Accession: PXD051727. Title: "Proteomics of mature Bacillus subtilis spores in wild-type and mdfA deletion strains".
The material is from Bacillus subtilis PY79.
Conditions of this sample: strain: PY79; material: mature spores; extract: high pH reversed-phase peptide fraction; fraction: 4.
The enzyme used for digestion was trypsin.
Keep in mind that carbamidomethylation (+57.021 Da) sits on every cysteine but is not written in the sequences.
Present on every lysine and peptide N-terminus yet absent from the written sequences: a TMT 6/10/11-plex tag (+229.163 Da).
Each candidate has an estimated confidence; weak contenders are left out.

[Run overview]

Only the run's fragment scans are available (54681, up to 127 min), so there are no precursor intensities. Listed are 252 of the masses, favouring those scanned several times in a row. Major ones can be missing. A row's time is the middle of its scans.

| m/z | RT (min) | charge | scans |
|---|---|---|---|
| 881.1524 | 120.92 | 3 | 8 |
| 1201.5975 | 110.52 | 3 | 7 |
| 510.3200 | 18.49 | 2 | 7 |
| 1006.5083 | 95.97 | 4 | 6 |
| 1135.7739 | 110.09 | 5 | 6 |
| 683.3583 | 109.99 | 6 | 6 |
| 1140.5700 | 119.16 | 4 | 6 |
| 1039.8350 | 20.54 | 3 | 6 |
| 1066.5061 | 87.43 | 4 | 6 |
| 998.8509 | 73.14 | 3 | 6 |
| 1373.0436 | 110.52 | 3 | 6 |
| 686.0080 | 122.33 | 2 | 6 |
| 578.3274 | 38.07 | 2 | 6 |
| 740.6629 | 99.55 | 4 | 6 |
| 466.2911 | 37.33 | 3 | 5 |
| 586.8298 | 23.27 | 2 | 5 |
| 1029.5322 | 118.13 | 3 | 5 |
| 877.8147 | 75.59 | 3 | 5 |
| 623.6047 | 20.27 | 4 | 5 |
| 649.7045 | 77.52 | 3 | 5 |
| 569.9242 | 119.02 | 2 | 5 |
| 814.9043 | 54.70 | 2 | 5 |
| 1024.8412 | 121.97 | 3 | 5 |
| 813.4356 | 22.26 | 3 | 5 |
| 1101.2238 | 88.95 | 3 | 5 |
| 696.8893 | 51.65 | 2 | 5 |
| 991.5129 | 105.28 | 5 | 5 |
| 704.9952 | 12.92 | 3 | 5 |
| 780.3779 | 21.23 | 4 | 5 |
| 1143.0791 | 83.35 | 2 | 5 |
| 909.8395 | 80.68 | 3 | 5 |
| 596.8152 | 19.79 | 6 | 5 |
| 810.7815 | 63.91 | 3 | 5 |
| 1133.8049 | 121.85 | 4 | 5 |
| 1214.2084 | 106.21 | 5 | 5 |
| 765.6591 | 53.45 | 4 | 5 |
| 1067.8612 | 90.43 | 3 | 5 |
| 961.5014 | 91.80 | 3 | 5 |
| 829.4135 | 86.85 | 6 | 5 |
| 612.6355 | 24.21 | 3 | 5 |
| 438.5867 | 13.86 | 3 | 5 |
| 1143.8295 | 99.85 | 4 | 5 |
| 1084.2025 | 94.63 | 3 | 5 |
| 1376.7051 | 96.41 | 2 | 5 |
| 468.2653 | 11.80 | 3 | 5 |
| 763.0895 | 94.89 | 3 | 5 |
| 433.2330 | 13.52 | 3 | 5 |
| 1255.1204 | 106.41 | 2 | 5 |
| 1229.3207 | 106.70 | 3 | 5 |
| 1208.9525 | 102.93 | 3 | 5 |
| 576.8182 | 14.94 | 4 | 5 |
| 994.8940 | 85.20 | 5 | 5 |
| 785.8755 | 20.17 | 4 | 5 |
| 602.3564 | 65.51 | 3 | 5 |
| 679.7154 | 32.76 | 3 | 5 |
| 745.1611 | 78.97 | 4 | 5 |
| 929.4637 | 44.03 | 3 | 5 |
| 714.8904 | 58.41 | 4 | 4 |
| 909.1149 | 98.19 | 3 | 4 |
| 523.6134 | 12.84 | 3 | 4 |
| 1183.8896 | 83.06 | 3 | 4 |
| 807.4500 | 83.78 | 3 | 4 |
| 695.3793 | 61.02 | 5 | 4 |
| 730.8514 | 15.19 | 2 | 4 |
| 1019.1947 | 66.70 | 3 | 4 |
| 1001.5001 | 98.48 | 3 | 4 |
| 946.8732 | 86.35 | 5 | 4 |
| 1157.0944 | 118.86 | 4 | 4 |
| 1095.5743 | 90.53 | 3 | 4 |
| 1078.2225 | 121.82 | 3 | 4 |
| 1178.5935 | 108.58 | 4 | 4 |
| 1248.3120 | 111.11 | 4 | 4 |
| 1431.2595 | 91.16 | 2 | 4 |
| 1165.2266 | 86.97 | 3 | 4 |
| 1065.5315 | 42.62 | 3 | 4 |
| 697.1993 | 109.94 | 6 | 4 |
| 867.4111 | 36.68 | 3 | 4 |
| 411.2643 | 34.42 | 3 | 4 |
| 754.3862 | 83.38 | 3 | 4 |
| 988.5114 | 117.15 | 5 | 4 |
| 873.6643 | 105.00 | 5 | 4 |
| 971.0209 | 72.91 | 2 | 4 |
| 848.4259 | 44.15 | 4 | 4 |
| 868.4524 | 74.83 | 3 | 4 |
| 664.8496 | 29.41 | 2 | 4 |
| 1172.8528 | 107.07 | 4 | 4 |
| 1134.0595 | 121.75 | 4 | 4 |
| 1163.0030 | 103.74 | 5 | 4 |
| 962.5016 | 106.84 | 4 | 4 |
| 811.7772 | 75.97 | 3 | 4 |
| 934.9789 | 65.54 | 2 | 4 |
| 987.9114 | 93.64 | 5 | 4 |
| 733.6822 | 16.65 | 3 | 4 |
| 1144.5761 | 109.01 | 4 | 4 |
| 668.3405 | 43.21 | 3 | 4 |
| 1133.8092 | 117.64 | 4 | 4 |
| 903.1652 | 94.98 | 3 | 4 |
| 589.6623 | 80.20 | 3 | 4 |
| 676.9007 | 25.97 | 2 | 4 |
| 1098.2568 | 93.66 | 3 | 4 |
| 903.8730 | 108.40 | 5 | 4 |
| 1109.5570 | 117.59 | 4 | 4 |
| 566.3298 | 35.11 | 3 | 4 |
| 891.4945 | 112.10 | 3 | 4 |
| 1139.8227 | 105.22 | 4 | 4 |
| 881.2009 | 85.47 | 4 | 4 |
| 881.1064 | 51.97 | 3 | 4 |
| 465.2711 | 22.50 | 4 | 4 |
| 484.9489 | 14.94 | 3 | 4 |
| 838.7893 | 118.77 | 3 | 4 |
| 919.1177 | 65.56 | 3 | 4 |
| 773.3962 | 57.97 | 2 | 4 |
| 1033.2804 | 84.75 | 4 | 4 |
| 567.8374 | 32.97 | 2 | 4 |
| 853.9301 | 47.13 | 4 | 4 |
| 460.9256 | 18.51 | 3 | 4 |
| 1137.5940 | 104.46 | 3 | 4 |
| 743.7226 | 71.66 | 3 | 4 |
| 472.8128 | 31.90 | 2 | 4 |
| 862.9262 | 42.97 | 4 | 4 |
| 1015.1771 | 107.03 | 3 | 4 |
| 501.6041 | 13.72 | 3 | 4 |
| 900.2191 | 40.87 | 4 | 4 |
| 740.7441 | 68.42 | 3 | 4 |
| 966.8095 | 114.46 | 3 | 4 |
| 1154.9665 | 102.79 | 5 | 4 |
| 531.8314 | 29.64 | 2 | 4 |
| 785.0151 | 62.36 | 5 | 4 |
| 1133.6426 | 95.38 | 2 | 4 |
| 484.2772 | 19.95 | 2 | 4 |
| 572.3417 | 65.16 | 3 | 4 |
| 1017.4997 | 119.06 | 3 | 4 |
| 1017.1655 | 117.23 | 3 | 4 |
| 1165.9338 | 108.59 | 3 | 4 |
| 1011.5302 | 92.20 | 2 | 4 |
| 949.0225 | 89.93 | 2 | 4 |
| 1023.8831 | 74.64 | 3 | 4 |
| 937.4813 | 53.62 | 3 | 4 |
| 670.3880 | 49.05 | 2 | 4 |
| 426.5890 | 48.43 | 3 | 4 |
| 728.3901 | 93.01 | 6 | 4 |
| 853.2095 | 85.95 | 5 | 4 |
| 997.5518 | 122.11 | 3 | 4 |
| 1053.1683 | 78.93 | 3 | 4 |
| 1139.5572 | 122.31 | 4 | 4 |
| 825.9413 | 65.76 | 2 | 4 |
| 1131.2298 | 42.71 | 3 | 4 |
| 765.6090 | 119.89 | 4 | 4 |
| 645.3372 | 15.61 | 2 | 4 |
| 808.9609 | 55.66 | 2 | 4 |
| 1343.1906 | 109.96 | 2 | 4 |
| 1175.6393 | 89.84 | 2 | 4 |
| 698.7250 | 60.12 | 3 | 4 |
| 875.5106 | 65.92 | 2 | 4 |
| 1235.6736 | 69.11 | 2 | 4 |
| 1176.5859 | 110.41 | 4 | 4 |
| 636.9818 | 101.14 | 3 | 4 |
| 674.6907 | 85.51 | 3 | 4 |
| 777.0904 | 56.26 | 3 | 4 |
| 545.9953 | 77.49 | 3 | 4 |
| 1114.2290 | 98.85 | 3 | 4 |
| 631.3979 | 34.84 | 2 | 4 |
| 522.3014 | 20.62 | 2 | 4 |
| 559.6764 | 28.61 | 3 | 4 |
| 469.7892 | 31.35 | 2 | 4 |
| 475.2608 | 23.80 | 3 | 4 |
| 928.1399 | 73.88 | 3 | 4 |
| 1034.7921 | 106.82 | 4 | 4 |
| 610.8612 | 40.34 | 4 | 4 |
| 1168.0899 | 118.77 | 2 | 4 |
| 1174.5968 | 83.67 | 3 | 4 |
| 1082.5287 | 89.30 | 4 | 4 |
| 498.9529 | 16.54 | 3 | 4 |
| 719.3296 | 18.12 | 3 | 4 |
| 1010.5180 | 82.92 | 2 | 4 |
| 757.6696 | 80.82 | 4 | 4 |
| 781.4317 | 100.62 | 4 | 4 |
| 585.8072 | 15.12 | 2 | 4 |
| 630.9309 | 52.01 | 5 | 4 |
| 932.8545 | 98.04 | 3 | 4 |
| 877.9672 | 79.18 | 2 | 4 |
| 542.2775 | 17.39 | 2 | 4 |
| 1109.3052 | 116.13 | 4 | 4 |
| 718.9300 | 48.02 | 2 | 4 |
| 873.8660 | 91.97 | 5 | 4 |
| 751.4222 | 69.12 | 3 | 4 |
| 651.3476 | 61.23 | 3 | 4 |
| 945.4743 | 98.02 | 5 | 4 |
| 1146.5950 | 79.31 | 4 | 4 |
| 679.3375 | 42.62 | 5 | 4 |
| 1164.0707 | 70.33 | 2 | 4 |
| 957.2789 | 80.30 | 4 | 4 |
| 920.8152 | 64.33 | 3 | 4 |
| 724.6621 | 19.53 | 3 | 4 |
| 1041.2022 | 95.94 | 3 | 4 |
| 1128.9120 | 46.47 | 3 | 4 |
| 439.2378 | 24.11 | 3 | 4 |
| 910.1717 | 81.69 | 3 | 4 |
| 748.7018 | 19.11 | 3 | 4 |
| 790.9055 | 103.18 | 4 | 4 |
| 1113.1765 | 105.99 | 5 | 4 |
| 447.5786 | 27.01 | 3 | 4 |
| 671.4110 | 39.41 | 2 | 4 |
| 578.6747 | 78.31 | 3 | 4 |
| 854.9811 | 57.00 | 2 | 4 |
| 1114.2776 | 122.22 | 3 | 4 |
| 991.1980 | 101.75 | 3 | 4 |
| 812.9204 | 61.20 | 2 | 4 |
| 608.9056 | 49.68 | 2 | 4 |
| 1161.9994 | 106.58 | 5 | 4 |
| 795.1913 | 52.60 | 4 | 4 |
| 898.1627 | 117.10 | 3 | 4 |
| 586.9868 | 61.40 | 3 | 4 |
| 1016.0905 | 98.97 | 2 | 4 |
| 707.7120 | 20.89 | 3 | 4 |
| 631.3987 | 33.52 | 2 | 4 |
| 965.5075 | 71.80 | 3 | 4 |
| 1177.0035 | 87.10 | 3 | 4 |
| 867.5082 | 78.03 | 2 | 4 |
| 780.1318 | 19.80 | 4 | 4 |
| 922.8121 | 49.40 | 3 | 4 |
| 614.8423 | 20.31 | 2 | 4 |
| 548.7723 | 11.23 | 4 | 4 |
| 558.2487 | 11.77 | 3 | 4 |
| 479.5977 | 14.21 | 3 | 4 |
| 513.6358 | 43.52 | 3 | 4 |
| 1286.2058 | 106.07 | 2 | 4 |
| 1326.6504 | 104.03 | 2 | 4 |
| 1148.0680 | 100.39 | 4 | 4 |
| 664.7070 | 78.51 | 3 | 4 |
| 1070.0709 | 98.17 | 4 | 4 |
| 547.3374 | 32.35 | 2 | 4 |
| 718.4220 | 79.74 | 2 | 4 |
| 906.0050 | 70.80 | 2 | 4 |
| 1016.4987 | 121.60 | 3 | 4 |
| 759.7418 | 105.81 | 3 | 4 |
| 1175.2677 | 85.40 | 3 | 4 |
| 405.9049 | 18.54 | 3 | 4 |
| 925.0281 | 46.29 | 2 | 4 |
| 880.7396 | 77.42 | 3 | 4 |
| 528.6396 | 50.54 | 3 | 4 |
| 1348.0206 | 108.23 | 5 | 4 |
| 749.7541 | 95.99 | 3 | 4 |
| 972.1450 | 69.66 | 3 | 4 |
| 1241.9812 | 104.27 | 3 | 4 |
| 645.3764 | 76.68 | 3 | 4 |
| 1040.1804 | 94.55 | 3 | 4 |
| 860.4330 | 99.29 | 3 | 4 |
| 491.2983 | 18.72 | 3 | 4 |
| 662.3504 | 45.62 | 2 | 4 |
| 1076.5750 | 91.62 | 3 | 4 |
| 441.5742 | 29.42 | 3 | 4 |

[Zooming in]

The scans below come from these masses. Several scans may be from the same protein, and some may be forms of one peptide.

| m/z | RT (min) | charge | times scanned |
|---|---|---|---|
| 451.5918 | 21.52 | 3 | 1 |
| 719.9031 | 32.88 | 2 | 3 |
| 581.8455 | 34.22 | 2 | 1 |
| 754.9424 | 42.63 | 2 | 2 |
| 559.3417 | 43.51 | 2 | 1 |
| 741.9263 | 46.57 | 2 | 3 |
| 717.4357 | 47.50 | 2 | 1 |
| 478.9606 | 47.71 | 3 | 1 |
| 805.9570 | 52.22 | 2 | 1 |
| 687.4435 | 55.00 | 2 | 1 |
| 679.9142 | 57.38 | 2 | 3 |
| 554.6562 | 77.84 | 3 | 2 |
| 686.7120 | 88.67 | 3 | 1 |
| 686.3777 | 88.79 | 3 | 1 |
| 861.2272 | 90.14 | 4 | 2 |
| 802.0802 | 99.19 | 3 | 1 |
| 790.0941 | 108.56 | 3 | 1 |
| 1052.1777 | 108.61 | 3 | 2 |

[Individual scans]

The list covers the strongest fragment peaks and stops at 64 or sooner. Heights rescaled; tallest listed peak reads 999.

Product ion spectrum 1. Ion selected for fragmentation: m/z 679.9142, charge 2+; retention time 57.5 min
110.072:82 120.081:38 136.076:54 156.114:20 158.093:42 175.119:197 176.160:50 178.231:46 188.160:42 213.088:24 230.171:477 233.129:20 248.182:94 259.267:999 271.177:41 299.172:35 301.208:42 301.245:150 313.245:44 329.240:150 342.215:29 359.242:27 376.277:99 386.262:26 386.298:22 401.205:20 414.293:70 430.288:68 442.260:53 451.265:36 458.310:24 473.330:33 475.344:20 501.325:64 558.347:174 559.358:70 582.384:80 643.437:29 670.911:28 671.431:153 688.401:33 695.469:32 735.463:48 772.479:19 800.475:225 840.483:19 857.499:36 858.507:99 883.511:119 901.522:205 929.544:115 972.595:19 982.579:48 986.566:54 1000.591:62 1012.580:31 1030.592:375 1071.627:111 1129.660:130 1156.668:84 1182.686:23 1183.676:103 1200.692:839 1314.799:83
Hits:
#1 VTAGLETVAIR: 99%
Marked peaks:
158.093 → y1-NH3
175.119 → y1
230.171 → whole tag
271.177 → y2-NH3
301.245 → a1
329.240 → b1
342.215 → y3-NH3
359.242 → y3
401.205 → GLET internal
430.288 → b2
458.310 → y4
473.330 → a3
501.325 → b3
558.347 → b4
559.358 → y5
643.437 → a5
670.911 → p-H2O^2
671.431 → b5
688.401 → y6
772.479 → a6
800.475 → b6
858.507 → y8
883.511 → b7-H2O
901.522 → b7
929.544 → y9
972.595 → a8
982.579 → b8-H2O
1000.591 → b8
1012.580 → y10-H2O
1030.592 → y10
1071.627 → b9

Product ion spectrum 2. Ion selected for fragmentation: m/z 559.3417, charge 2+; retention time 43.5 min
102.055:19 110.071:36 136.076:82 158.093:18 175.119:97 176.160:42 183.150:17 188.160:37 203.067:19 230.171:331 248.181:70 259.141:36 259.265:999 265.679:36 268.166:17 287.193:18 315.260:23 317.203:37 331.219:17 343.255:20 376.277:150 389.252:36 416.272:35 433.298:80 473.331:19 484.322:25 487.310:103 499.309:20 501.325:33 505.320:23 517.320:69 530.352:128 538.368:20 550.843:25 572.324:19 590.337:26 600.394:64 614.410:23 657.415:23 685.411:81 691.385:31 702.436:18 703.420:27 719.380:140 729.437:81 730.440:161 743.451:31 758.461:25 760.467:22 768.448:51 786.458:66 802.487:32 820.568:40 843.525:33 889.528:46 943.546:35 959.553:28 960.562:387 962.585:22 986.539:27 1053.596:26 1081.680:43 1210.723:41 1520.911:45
Hits:
#1 SVAIEITR: 90%
Marked peaks:
102.055 → immonium E
158.093 → y1-NH3
175.119 → y1
230.171 → whole tag
259.141 → y2-NH3
317.203 → b1
389.252 → y3
416.272 → b2
487.310 → b3
600.394 → b4
729.437 → b5

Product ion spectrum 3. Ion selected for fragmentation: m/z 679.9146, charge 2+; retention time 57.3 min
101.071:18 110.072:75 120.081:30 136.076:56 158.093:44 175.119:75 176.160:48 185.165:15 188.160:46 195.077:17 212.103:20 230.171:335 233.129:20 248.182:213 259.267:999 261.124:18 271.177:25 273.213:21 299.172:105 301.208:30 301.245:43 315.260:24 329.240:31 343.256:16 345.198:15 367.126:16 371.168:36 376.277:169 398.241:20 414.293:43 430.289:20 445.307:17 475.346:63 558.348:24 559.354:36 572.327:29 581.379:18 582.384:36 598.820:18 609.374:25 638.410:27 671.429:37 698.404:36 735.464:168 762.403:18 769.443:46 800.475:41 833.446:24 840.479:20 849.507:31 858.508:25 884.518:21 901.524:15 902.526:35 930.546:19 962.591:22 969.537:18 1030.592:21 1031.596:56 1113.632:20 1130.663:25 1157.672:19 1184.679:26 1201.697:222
Same precursor as scan 1 and at about the same time. Recurring here: that scan's b4, b5, b6, b7, y1, y5, y8 and y10.
Hits:
#1 VTAGLETVAIR: 90%
Marked peaks:
158.093 → y1-NH3
175.119 → y1
230.171 → whole tag
271.177 → y2-NH3
301.245 → a1
329.240 → b1
430.289 → b2
558.348 → b4
559.354 → y5
671.429 → b5
800.475 → b6
858.508 → y8
901.524 → b7
1030.592 → y10

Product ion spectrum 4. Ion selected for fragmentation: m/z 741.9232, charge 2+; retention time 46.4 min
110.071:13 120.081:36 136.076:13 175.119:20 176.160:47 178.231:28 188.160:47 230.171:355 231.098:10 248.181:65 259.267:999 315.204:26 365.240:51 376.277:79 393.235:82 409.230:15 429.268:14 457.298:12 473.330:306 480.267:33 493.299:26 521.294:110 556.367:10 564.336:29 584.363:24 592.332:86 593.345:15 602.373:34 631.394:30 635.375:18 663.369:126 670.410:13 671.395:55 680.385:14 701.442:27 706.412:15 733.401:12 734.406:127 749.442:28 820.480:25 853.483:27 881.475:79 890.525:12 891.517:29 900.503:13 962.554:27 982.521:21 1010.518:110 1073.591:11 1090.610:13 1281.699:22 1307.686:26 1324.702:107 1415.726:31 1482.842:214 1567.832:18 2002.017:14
Hits:
#1 YQAAAFEPK: 99%
Marked peaks:
120.081 → immonium F
136.076 → immonium Y
230.171 → whole tag
365.240 → a1
376.277 → y1
393.235 → b1
473.330 → y2
493.299 → a2
521.294 → b2
564.336 → a3
584.363 → y3-H2O
592.332 → b3
602.373 → y3
635.375 → a4
663.369 → b4
706.412 → a5
734.406 → b5
749.442 → y4
820.480 → y5
853.483 → a6
881.475 → b6
891.517 → y6
962.554 → y7
982.521 → a7
1010.518 → b7
1073.591 → y8-NH3
1090.610 → y8
1482.842 → p

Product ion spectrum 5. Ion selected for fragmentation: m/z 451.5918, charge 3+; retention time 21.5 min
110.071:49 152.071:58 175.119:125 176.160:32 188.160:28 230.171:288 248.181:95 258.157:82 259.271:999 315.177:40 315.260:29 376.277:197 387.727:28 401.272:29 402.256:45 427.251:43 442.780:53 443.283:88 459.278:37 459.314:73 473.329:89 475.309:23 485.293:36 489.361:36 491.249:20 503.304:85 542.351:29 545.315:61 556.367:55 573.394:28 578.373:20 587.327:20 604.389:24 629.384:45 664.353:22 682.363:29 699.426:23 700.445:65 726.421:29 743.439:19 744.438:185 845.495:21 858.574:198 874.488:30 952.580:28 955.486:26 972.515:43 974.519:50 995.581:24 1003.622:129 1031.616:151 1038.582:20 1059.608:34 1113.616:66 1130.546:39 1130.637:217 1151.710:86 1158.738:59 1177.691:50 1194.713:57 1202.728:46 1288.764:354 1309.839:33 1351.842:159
Hits: none found

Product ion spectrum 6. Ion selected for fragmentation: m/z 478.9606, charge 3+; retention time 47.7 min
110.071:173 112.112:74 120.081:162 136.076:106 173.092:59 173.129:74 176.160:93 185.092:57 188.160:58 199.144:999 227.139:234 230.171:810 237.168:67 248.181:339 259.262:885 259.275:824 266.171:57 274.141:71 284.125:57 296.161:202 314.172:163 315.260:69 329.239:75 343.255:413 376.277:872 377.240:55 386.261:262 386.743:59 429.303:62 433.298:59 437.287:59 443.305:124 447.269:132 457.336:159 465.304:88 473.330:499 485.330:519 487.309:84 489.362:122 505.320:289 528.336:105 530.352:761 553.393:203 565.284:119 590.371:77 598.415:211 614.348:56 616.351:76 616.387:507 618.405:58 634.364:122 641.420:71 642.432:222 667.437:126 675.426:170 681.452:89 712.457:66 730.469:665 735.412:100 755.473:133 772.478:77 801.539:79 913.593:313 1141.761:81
Hits:
#1 VGVLTTEEK with an M+1 precursor: 99%
Marked peaks:
230.171 → whole tag
329.239 → b1
376.277 → y1
386.261 → b2
457.336 → a3
485.330 → b3
487.309 → y2-H2O
505.320 → y2
598.415 → b4
616.351 → y3-H2O
634.364 → y3
681.452 → b5-H2O
735.412 → y4

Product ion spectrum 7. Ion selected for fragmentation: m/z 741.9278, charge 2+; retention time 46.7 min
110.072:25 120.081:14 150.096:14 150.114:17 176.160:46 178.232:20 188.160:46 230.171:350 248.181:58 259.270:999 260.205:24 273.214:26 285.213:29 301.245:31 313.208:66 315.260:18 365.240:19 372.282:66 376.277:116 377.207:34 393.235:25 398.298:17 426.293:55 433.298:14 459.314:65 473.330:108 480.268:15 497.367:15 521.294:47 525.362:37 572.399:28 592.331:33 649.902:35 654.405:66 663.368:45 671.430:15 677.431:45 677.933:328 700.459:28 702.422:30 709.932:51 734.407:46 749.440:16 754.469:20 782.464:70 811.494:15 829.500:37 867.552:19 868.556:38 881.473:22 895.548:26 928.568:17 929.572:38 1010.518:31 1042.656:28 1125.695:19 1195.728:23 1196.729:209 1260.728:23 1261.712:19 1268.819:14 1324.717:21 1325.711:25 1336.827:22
Same precursor as scan 4 and at about the same time. Recurring here: scan 4's b3, b4, b5, b6, b7, y1, y2 and y4.
Hits:
#1 YQAAAFEPK: 90%
Marked peaks:
120.081 → immonium F
230.171 → whole tag
365.240 → a1
376.277 → y1
393.235 → b1
473.330 → y2
521.294 → b2
592.331 → b3
663.368 → b4
734.407 → b5
749.440 → y4
881.473 → b6
1010.518 → b7

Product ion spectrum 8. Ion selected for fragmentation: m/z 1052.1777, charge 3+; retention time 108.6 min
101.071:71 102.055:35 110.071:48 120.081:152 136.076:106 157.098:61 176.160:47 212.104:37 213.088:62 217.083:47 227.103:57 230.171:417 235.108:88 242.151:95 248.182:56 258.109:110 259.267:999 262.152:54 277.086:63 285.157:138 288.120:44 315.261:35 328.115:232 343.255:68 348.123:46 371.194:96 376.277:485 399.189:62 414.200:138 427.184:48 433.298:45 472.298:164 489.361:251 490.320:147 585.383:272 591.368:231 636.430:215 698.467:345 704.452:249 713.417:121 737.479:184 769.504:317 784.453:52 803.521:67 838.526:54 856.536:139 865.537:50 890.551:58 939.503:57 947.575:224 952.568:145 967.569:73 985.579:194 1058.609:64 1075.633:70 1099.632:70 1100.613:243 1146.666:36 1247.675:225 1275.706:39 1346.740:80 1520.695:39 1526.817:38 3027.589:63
Hits: no confident match

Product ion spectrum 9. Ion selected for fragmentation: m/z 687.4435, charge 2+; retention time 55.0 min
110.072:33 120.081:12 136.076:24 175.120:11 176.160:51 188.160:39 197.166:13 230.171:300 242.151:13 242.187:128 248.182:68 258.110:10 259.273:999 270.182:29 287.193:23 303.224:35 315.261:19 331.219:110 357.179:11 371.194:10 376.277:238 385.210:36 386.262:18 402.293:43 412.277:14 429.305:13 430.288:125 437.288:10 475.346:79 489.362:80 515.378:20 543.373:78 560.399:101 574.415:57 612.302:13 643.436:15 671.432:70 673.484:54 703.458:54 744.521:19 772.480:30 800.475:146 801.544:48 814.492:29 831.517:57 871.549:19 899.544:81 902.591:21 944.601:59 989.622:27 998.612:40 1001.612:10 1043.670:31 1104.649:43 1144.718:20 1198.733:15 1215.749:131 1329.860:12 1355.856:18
Hits:
#1 TVIQEVVK: 99%
Marked peaks:
230.171 → whole tag
303.224 → a1
331.219 → b1
357.179 → QEV internal
371.194 → IQE internal
376.277 → y1
402.293 → a2
412.277 → b2-H2O
430.288 → b2
475.346 → y2
515.378 → a3
543.373 → b3
574.415 → y3
643.436 → a4
671.432 → b4
703.458 → y4
772.480 → a5
800.475 → b5
814.492 → y5-NH3
831.517 → y5
871.549 → a6
899.544 → b6
944.601 → y6
998.612 → b7
1043.670 → y7

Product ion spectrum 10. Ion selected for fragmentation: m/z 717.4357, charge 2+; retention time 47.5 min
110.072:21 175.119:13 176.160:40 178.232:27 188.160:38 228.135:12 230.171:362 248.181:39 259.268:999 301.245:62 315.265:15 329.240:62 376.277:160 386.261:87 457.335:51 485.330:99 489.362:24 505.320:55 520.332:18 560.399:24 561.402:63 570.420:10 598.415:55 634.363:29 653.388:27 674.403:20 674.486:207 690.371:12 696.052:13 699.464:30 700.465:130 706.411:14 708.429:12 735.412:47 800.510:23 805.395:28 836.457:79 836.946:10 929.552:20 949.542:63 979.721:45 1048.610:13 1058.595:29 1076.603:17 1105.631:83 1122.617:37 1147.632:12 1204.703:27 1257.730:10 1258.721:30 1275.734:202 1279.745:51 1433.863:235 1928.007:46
Hits:
#1 VGVLTTEEK: 99%
Marked peaks:
230.171 → whole tag
301.245 → a1
329.240 → b1
376.277 → y1
386.261 → b2
457.335 → a3
485.330 → b3
505.320 → y2
570.420 → a4
598.415 → b4
634.363 → y3
699.464 → b5
708.429 → p-H2O^2
735.412 → y4
800.510 → b6
836.457 → y5
929.552 → b7
949.542 → y6
1048.610 → y7
1058.595 → b8
1105.631 → y8
1433.863 → p

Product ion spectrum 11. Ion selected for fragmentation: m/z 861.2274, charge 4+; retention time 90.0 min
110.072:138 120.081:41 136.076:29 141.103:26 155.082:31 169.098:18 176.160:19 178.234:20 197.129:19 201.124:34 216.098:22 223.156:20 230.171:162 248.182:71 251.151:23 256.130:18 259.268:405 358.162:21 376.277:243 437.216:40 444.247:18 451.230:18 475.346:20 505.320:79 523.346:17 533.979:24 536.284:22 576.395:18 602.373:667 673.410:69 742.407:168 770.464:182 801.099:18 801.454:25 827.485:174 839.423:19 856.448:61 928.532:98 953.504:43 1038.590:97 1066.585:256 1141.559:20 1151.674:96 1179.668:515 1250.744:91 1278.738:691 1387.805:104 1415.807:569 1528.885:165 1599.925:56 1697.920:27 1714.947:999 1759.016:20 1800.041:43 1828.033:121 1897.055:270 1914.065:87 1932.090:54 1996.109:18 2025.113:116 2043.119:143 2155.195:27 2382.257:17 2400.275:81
Hits:
#1 GRPSDNPLIVHIADISQLEDLTGPAPEK with an M+1 precursor: 99%
Marked peaks:
110.072 → immonium H
141.103 → PA-CO internal
155.082 → GP internal
169.098 → PA internal
201.124 → IS internal
216.098 → SQ internal
223.156 → HI-CO internal
230.171 → whole tag
251.151 → HI internal
256.130 → TGP internal
358.162 → LED internal
376.277 → y1
437.216 → HIAD internal
505.320 → y2
533.979 → b13^3
602.373 → y3
673.410 → y4
742.407 → b5
770.464 → y5
827.485 → y6
839.423 → b6-NH3
856.448 → b6
928.532 → y7
953.504 → b7
1038.590 → a8
1066.585 → b8
1151.674 → a9
1179.668 → b9
1250.744 → a10
1278.738 → b10
1387.805 → a11
1415.807 → b11
1528.885 → b12
1599.925 → b13
1697.920 → b14-NH3
1714.947 → b14
1800.041 → a15
1828.033 → b15
1897.055 → b16-H2O
2025.113 → b17-H2O
2043.119 → b17
2382.257 → b20-H2O
2400.275 → b20

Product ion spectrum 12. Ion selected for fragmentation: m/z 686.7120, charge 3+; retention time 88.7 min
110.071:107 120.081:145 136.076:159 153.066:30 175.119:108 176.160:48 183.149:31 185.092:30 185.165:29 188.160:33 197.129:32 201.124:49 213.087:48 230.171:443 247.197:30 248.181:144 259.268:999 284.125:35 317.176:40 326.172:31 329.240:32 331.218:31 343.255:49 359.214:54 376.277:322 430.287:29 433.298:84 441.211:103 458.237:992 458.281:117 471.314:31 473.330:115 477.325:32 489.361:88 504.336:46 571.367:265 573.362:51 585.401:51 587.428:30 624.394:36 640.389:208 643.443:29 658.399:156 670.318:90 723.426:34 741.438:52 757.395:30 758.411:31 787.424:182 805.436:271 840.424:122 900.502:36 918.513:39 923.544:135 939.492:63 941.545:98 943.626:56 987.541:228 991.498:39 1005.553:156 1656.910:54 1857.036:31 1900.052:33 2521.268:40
Hits:
#1 EVLSM(ox)LSLVGIPDPGER with an M+1 precursor: 99%
Marked peaks:
175.119 → y1
185.092 → PD-CO internal
201.124 → LS internal
213.087 → PD internal
230.171 → whole tag
284.125 → PGE internal
326.172 → IPD internal
331.218 → a1
359.214 → b1
430.287 → a2
441.211 → y4-NH3
458.237 → y4
458.281 → b2
571.367 → b3
640.389 → b4-H2O
658.399 → b4
670.318 → y6
741.438 → b5-CH4SO
787.424 → b5-H2O
805.436 → b5
840.424 → y8
900.502 → b6-H2O
918.513 → b6
939.492 → y9
987.541 → b7-H2O
1005.553 → b7

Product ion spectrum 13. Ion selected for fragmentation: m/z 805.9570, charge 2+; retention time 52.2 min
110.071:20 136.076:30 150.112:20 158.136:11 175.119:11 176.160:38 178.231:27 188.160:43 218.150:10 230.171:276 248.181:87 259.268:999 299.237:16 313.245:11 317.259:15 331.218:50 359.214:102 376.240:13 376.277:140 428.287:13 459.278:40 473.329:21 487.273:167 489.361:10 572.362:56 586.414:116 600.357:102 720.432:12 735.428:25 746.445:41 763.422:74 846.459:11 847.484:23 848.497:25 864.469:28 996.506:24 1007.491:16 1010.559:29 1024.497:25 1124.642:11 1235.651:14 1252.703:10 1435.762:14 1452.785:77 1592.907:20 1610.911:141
Hits:
#1 EQLYTCPLK with an M+1 precursor: 99%
Marked peaks:
136.076 → immonium Y
230.171 → whole tag
331.218 → a1
359.214 → b1
376.277 → y1
459.278 → a2
487.273 → b2
489.361 → y2
572.362 → a3
586.414 → y3
600.357 → b3
735.428 → a4
746.445 → y4
763.422 → b4
846.459 → b5-H2O
864.469 → b5
996.506 → a6
1010.559 → y6
1024.497 → b6

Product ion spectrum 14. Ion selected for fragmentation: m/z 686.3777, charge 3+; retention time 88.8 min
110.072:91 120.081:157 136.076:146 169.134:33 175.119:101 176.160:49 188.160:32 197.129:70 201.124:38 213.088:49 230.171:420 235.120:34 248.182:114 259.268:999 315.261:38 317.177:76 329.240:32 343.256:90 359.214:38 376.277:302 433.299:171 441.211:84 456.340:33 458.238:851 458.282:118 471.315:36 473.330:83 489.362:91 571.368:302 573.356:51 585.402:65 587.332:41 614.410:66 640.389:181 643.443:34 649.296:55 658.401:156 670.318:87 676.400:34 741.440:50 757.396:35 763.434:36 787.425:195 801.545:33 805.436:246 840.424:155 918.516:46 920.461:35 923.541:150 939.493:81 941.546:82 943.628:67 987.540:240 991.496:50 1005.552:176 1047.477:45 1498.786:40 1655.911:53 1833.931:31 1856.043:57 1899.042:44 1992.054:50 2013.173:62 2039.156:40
Hits:
#1 EVLSM(ox)LSLVGIPDPGER: 99%
Marked peaks:
175.119 → y1
201.124 → LS internal
213.088 → PD internal
230.171 → whole tag
359.214 → b1
441.211 → y4-NH3
458.238 → y4
458.282 → b2
571.368 → b3
640.389 → b4-H2O
658.401 → b4
670.318 → y6
741.440 → b5-CH4SO
787.425 → b5-H2O
805.436 → b5
840.424 → y8
918.516 → b6
939.493 → y9
987.540 → b7-H2O
1005.552 → b7

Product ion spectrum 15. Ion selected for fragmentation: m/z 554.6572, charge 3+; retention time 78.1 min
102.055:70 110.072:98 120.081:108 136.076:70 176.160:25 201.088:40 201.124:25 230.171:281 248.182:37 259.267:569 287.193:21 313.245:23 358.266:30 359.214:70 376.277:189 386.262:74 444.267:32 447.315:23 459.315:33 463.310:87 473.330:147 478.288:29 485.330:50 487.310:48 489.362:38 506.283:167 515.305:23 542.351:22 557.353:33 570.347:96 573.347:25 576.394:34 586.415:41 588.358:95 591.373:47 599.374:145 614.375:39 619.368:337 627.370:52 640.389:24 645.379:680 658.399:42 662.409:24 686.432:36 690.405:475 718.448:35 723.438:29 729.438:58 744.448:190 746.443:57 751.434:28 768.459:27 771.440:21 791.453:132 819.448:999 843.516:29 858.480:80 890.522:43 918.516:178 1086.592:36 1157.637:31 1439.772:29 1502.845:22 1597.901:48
Hits:
#1 VDLTAELDLSK: 90%
Marked peaks:
102.055 → immonium E
230.171 → whole tag
358.266 → y1-H2O
376.277 → y1
444.267 → b2
463.310 → y2
557.353 → b3
576.394 → y3
640.389 → b4-H2O
658.399 → b4
729.438 → b5
858.480 → b6
1086.592 → b8

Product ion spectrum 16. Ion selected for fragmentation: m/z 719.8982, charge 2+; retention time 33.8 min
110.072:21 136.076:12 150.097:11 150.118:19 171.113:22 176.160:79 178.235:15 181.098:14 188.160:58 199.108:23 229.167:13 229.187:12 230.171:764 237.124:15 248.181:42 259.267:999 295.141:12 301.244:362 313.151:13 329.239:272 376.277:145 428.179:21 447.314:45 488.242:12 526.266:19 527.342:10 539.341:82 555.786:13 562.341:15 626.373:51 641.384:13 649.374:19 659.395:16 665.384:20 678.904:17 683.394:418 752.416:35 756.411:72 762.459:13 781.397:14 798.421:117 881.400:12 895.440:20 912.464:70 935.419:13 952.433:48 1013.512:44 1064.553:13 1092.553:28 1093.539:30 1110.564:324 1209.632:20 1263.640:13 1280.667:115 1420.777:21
Hits:
#1 VPTNN(deam)GSYK: 99%
Marked peaks:
136.076 → immonium Y
171.113 → PT-CO internal
181.098 → PT-H2O internal
199.108 → PT internal
230.171 → whole tag
295.141 → PTN-H2O internal
301.244 → a1
313.151 → PTN internal
329.239 → b1
376.277 → y1
428.179 → PTNN(deam) internal
527.342 → b3
539.341 → y2
555.786 → y8^2
626.373 → y3
641.384 → b4
665.384 → y4-H2O
683.394 → y4
756.411 → b5
781.397 → y5-NH3
798.421 → y5
895.440 → y6-NH3
912.464 → y6
1013.512 → y7
1092.553 → y8-H2O
1093.539 → y8-NH3
1110.564 → y8

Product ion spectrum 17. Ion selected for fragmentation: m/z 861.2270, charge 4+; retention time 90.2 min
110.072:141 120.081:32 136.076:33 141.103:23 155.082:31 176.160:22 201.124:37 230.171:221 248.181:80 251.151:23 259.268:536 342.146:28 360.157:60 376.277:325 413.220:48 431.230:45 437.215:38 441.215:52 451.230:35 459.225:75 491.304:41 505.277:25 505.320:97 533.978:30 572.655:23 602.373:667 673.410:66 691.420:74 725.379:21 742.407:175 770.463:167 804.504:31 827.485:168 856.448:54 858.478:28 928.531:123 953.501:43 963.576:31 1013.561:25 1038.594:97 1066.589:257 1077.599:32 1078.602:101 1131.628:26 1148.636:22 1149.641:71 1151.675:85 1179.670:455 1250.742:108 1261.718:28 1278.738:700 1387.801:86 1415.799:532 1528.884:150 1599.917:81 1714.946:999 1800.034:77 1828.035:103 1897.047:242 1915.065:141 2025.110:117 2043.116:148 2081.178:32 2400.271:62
Hits:
#1 GRPSDNPLIVHIADISQLEDLTGPAPEK with an M+1 precursor: 99%
Marked peaks:
110.072 → immonium H
155.082 → GP internal
201.124 → IS internal
230.171 → whole tag
251.151 → HI internal
376.277 → y1
437.215 → HIAD internal
505.320 → y2
533.978 → b13^3
602.373 → y3
673.410 → y4
725.379 → b5-NH3
742.407 → b5
770.463 → y5
827.485 → y6
856.448 → b6
928.531 → y7
953.501 → b7
1013.561 → y17^2
1038.594 → a8
1066.589 → b8
1078.602 → b18^2
1151.675 → a9
1179.670 → b9
1250.742 → a10
1261.718 → b10-NH3
1278.738 → b10
1387.801 → a11
1415.799 → b11
1528.884 → b12
1599.917 → b13
1714.946 → b14
1800.034 → a15
1828.035 → b15
1897.047 → b16-H2O
1915.065 → b16
2025.110 → b17-H2O
2043.116 → b17
2400.271 → b20

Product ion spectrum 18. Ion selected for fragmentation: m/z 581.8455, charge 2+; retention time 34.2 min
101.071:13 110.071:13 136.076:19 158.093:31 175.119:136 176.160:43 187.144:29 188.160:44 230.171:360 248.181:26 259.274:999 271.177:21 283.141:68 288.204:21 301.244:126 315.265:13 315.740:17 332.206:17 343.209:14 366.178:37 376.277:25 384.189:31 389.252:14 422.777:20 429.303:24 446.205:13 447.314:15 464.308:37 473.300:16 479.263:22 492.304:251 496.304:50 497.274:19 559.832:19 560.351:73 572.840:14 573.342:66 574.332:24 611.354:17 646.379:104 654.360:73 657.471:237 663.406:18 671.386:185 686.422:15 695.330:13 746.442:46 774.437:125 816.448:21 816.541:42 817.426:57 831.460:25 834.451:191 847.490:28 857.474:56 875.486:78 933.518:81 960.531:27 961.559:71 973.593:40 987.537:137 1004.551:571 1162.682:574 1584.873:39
Hits:
#1 VYPGQTIR: 99%
Marked peaks:
101.071 → immonium Q
136.076 → immonium Y
158.093 → y1-NH3
175.119 → y1
230.171 → whole tag
271.177 → y2-NH3
283.141 → PGQ internal
288.204 → y2
301.244 → a1
384.189 → PGQT internal
389.252 → y3
446.205 → YPGQ internal
464.308 → a2
492.304 → b2
497.274 → PGQTI internal
572.840 → p-H2O^2
574.332 → y5
646.379 → b4
654.360 → y6-NH3
671.386 → y6
746.442 → a5
774.437 → b5
817.426 → y7-NH3
834.451 → y7
847.490 → a6
857.474 → b6-H2O
875.486 → b6
1162.682 → p

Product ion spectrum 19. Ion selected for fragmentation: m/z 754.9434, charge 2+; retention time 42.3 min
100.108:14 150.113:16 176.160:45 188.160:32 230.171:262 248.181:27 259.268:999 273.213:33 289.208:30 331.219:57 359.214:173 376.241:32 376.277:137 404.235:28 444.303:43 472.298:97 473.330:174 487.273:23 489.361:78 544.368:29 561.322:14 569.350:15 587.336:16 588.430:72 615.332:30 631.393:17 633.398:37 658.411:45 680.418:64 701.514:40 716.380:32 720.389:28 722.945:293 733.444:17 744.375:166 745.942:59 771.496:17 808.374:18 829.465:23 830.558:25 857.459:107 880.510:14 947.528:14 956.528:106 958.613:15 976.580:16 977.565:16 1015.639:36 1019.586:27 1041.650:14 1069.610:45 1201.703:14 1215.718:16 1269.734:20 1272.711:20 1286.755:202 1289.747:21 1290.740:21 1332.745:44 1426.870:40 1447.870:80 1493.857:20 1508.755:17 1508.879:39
Hits:
#1 SSM(ox)QEIVIK: 90%
Marked peaks:
230.171 → whole tag
289.208 → a1
376.241 → a2
376.277 → y1
404.235 → b2
487.273 → b3-CH4SO
489.361 → y2
588.430 → y3
615.332 → b4-CH4SO
701.514 → y4
722.945 → p-CH4SO^2
744.375 → b5-CH4SO
745.942 → p-H2O^2
808.374 → b5
830.558 → y5
857.459 → b6-CH4SO
956.528 → b7-CH4SO
958.613 → y6
1041.650 → y7-CH4SO
1069.610 → b8-CH4SO
1508.879 → p

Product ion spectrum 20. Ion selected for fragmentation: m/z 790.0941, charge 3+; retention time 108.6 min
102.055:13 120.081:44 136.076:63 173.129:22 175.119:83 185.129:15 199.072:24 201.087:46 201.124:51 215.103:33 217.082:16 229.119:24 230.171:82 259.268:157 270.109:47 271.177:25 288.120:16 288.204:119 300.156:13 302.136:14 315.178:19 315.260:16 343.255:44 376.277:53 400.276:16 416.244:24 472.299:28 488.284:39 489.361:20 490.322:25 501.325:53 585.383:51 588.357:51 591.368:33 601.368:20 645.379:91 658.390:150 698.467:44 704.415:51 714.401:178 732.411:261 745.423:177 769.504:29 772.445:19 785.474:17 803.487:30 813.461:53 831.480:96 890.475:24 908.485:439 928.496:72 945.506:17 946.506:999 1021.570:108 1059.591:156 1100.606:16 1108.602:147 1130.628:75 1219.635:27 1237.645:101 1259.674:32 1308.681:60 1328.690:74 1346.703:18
Hits:
#1 IGTSGSVDIAESIYSGLAELR with an M+1 precursor: 99%
Marked peaks:
102.055 → immonium E
136.076 → immonium Y
173.129 → SI-CO internal
175.119 → y1
185.129 → IA internal
199.072 → ES-H2O internal
201.087 → AE internal
201.124 → SI internal
215.103 → VD internal
217.082 → ES internal
229.119 → DI internal
230.171 → whole tag
270.109 → AES-H2O internal
271.177 → y2-NH3
288.120 → AES internal
288.204 → y2
300.156 → DIA internal
302.136 → SVD internal
315.260 → a1
343.255 → b1
400.276 → b2
488.284 → y4
501.325 → b3
588.357 → b4
601.368 → y5
645.379 → b5
658.390 → y6
704.415 → a6
714.401 → b6-H2O
732.411 → b6
745.423 → y7
803.487 → a7
831.480 → b7
908.485 → y8
928.496 → b8-H2O
946.506 → b8
1021.570 → y9
1059.591 → b9
1108.602 → y10
1130.628 → b10
1219.635 → y11-H2O
1237.645 → y11
1259.674 → b11
1308.681 → y12
1328.690 → b12-H2O
1346.703 → b12

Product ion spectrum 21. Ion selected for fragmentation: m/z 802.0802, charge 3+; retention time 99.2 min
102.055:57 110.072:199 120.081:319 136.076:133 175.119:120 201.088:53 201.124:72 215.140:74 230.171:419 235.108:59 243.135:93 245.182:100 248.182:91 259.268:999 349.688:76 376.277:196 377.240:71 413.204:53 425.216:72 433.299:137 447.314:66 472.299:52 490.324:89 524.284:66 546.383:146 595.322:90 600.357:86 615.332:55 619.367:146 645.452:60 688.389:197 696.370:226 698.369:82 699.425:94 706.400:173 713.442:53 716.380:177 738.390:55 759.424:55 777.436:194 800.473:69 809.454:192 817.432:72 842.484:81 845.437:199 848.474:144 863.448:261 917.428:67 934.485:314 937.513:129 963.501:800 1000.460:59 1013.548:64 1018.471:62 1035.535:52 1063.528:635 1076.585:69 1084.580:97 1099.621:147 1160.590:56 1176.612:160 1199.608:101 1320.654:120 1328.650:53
Hits:
#1 FLESAADIEDFQLTAVYSR: 99%
Marked peaks:
102.055 → immonium E
120.081 → immonium F
136.076 → immonium Y
175.119 → y1
230.171 → whole tag
377.240 → b1
425.216 → y3
490.324 → b2
524.284 → y4
595.322 → y5
619.367 → b3
688.389 → b4-H2O
696.370 → y6
706.400 → b4
759.424 → b5-H2O
777.436 → b5
809.454 → y7
848.474 → b6
937.513 → y8
963.501 → b7
1076.585 → b8
1084.580 → y9
1199.608 → y10
1320.654 → b10
1328.650 → y11

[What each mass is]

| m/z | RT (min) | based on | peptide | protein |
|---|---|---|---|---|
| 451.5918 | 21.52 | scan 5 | unknown | - |
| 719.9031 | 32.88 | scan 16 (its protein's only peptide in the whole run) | VPTNN(deam)GSYK | argR (rests on one peptide) |
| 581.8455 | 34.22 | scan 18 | VYPGQTIR | dppD |
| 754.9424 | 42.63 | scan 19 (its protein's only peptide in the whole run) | SSM(ox)QEIVIK | cotO (rests on one peptide) |
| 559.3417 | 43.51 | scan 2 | SVAIEITR | folB |
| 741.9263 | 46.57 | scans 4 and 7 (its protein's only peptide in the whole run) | YQAAAFEPK | yqeF (rests on one peptide) |
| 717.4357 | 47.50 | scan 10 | VGVLTTEEK | ywlC |
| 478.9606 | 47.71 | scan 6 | VGVLTTEEK with an M+1 precursor | ywlC |
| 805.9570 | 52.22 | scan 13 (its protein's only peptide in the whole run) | EQLYTCPLK with an M+1 precursor | yheC (rests on one peptide) |
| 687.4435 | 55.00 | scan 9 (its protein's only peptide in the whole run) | TVIQEVVK | etfA (rests on one peptide) |
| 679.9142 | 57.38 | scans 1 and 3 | VTAGLETVAIR | ywlC |
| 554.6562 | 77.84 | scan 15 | VDLTAELDLSK | folB |
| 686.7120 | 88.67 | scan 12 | EVLSM(ox)LSLVGIPDPGER with an M+1 precursor | dppD |
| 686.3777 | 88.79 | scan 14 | EVLSM(ox)LSLVGIPDPGER | dppD |
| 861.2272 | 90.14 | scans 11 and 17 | GRPSDNPLIVHIADISQLEDLTGPAPEK with an M+1 precursor | ywlC |
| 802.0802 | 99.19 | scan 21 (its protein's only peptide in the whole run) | FLESAADIEDFQLTAVYSR | iolU (rests on one peptide) |
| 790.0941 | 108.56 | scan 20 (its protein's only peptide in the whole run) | IGTSGSVDIAESIYSGLAELR with an M+1 precursor | ywlG (rests on one peptide) |
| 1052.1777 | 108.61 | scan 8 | unknown | - |

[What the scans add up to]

- Scans 1, 3, 6, 10, 11 and 17: 3 peptides of Threonylcarbamoyl-AMP synthase (ywlC, P39153). These scans cover residues 62-89, 117-127 and 270-278 of its 346 residues.
- Scans 2 and 15: 2 peptides of Dihydroneopterin aldolase (folB, P28823). These scans cover residues 30-40 and 110-117 of its 120 residues.
- Scans 12, 14 and 18: 2 peptides of Dipeptide transport ATP-binding protein DppD (dppD, P26905). These scans cover residues 132-148 and 302-309 of its 335 residues.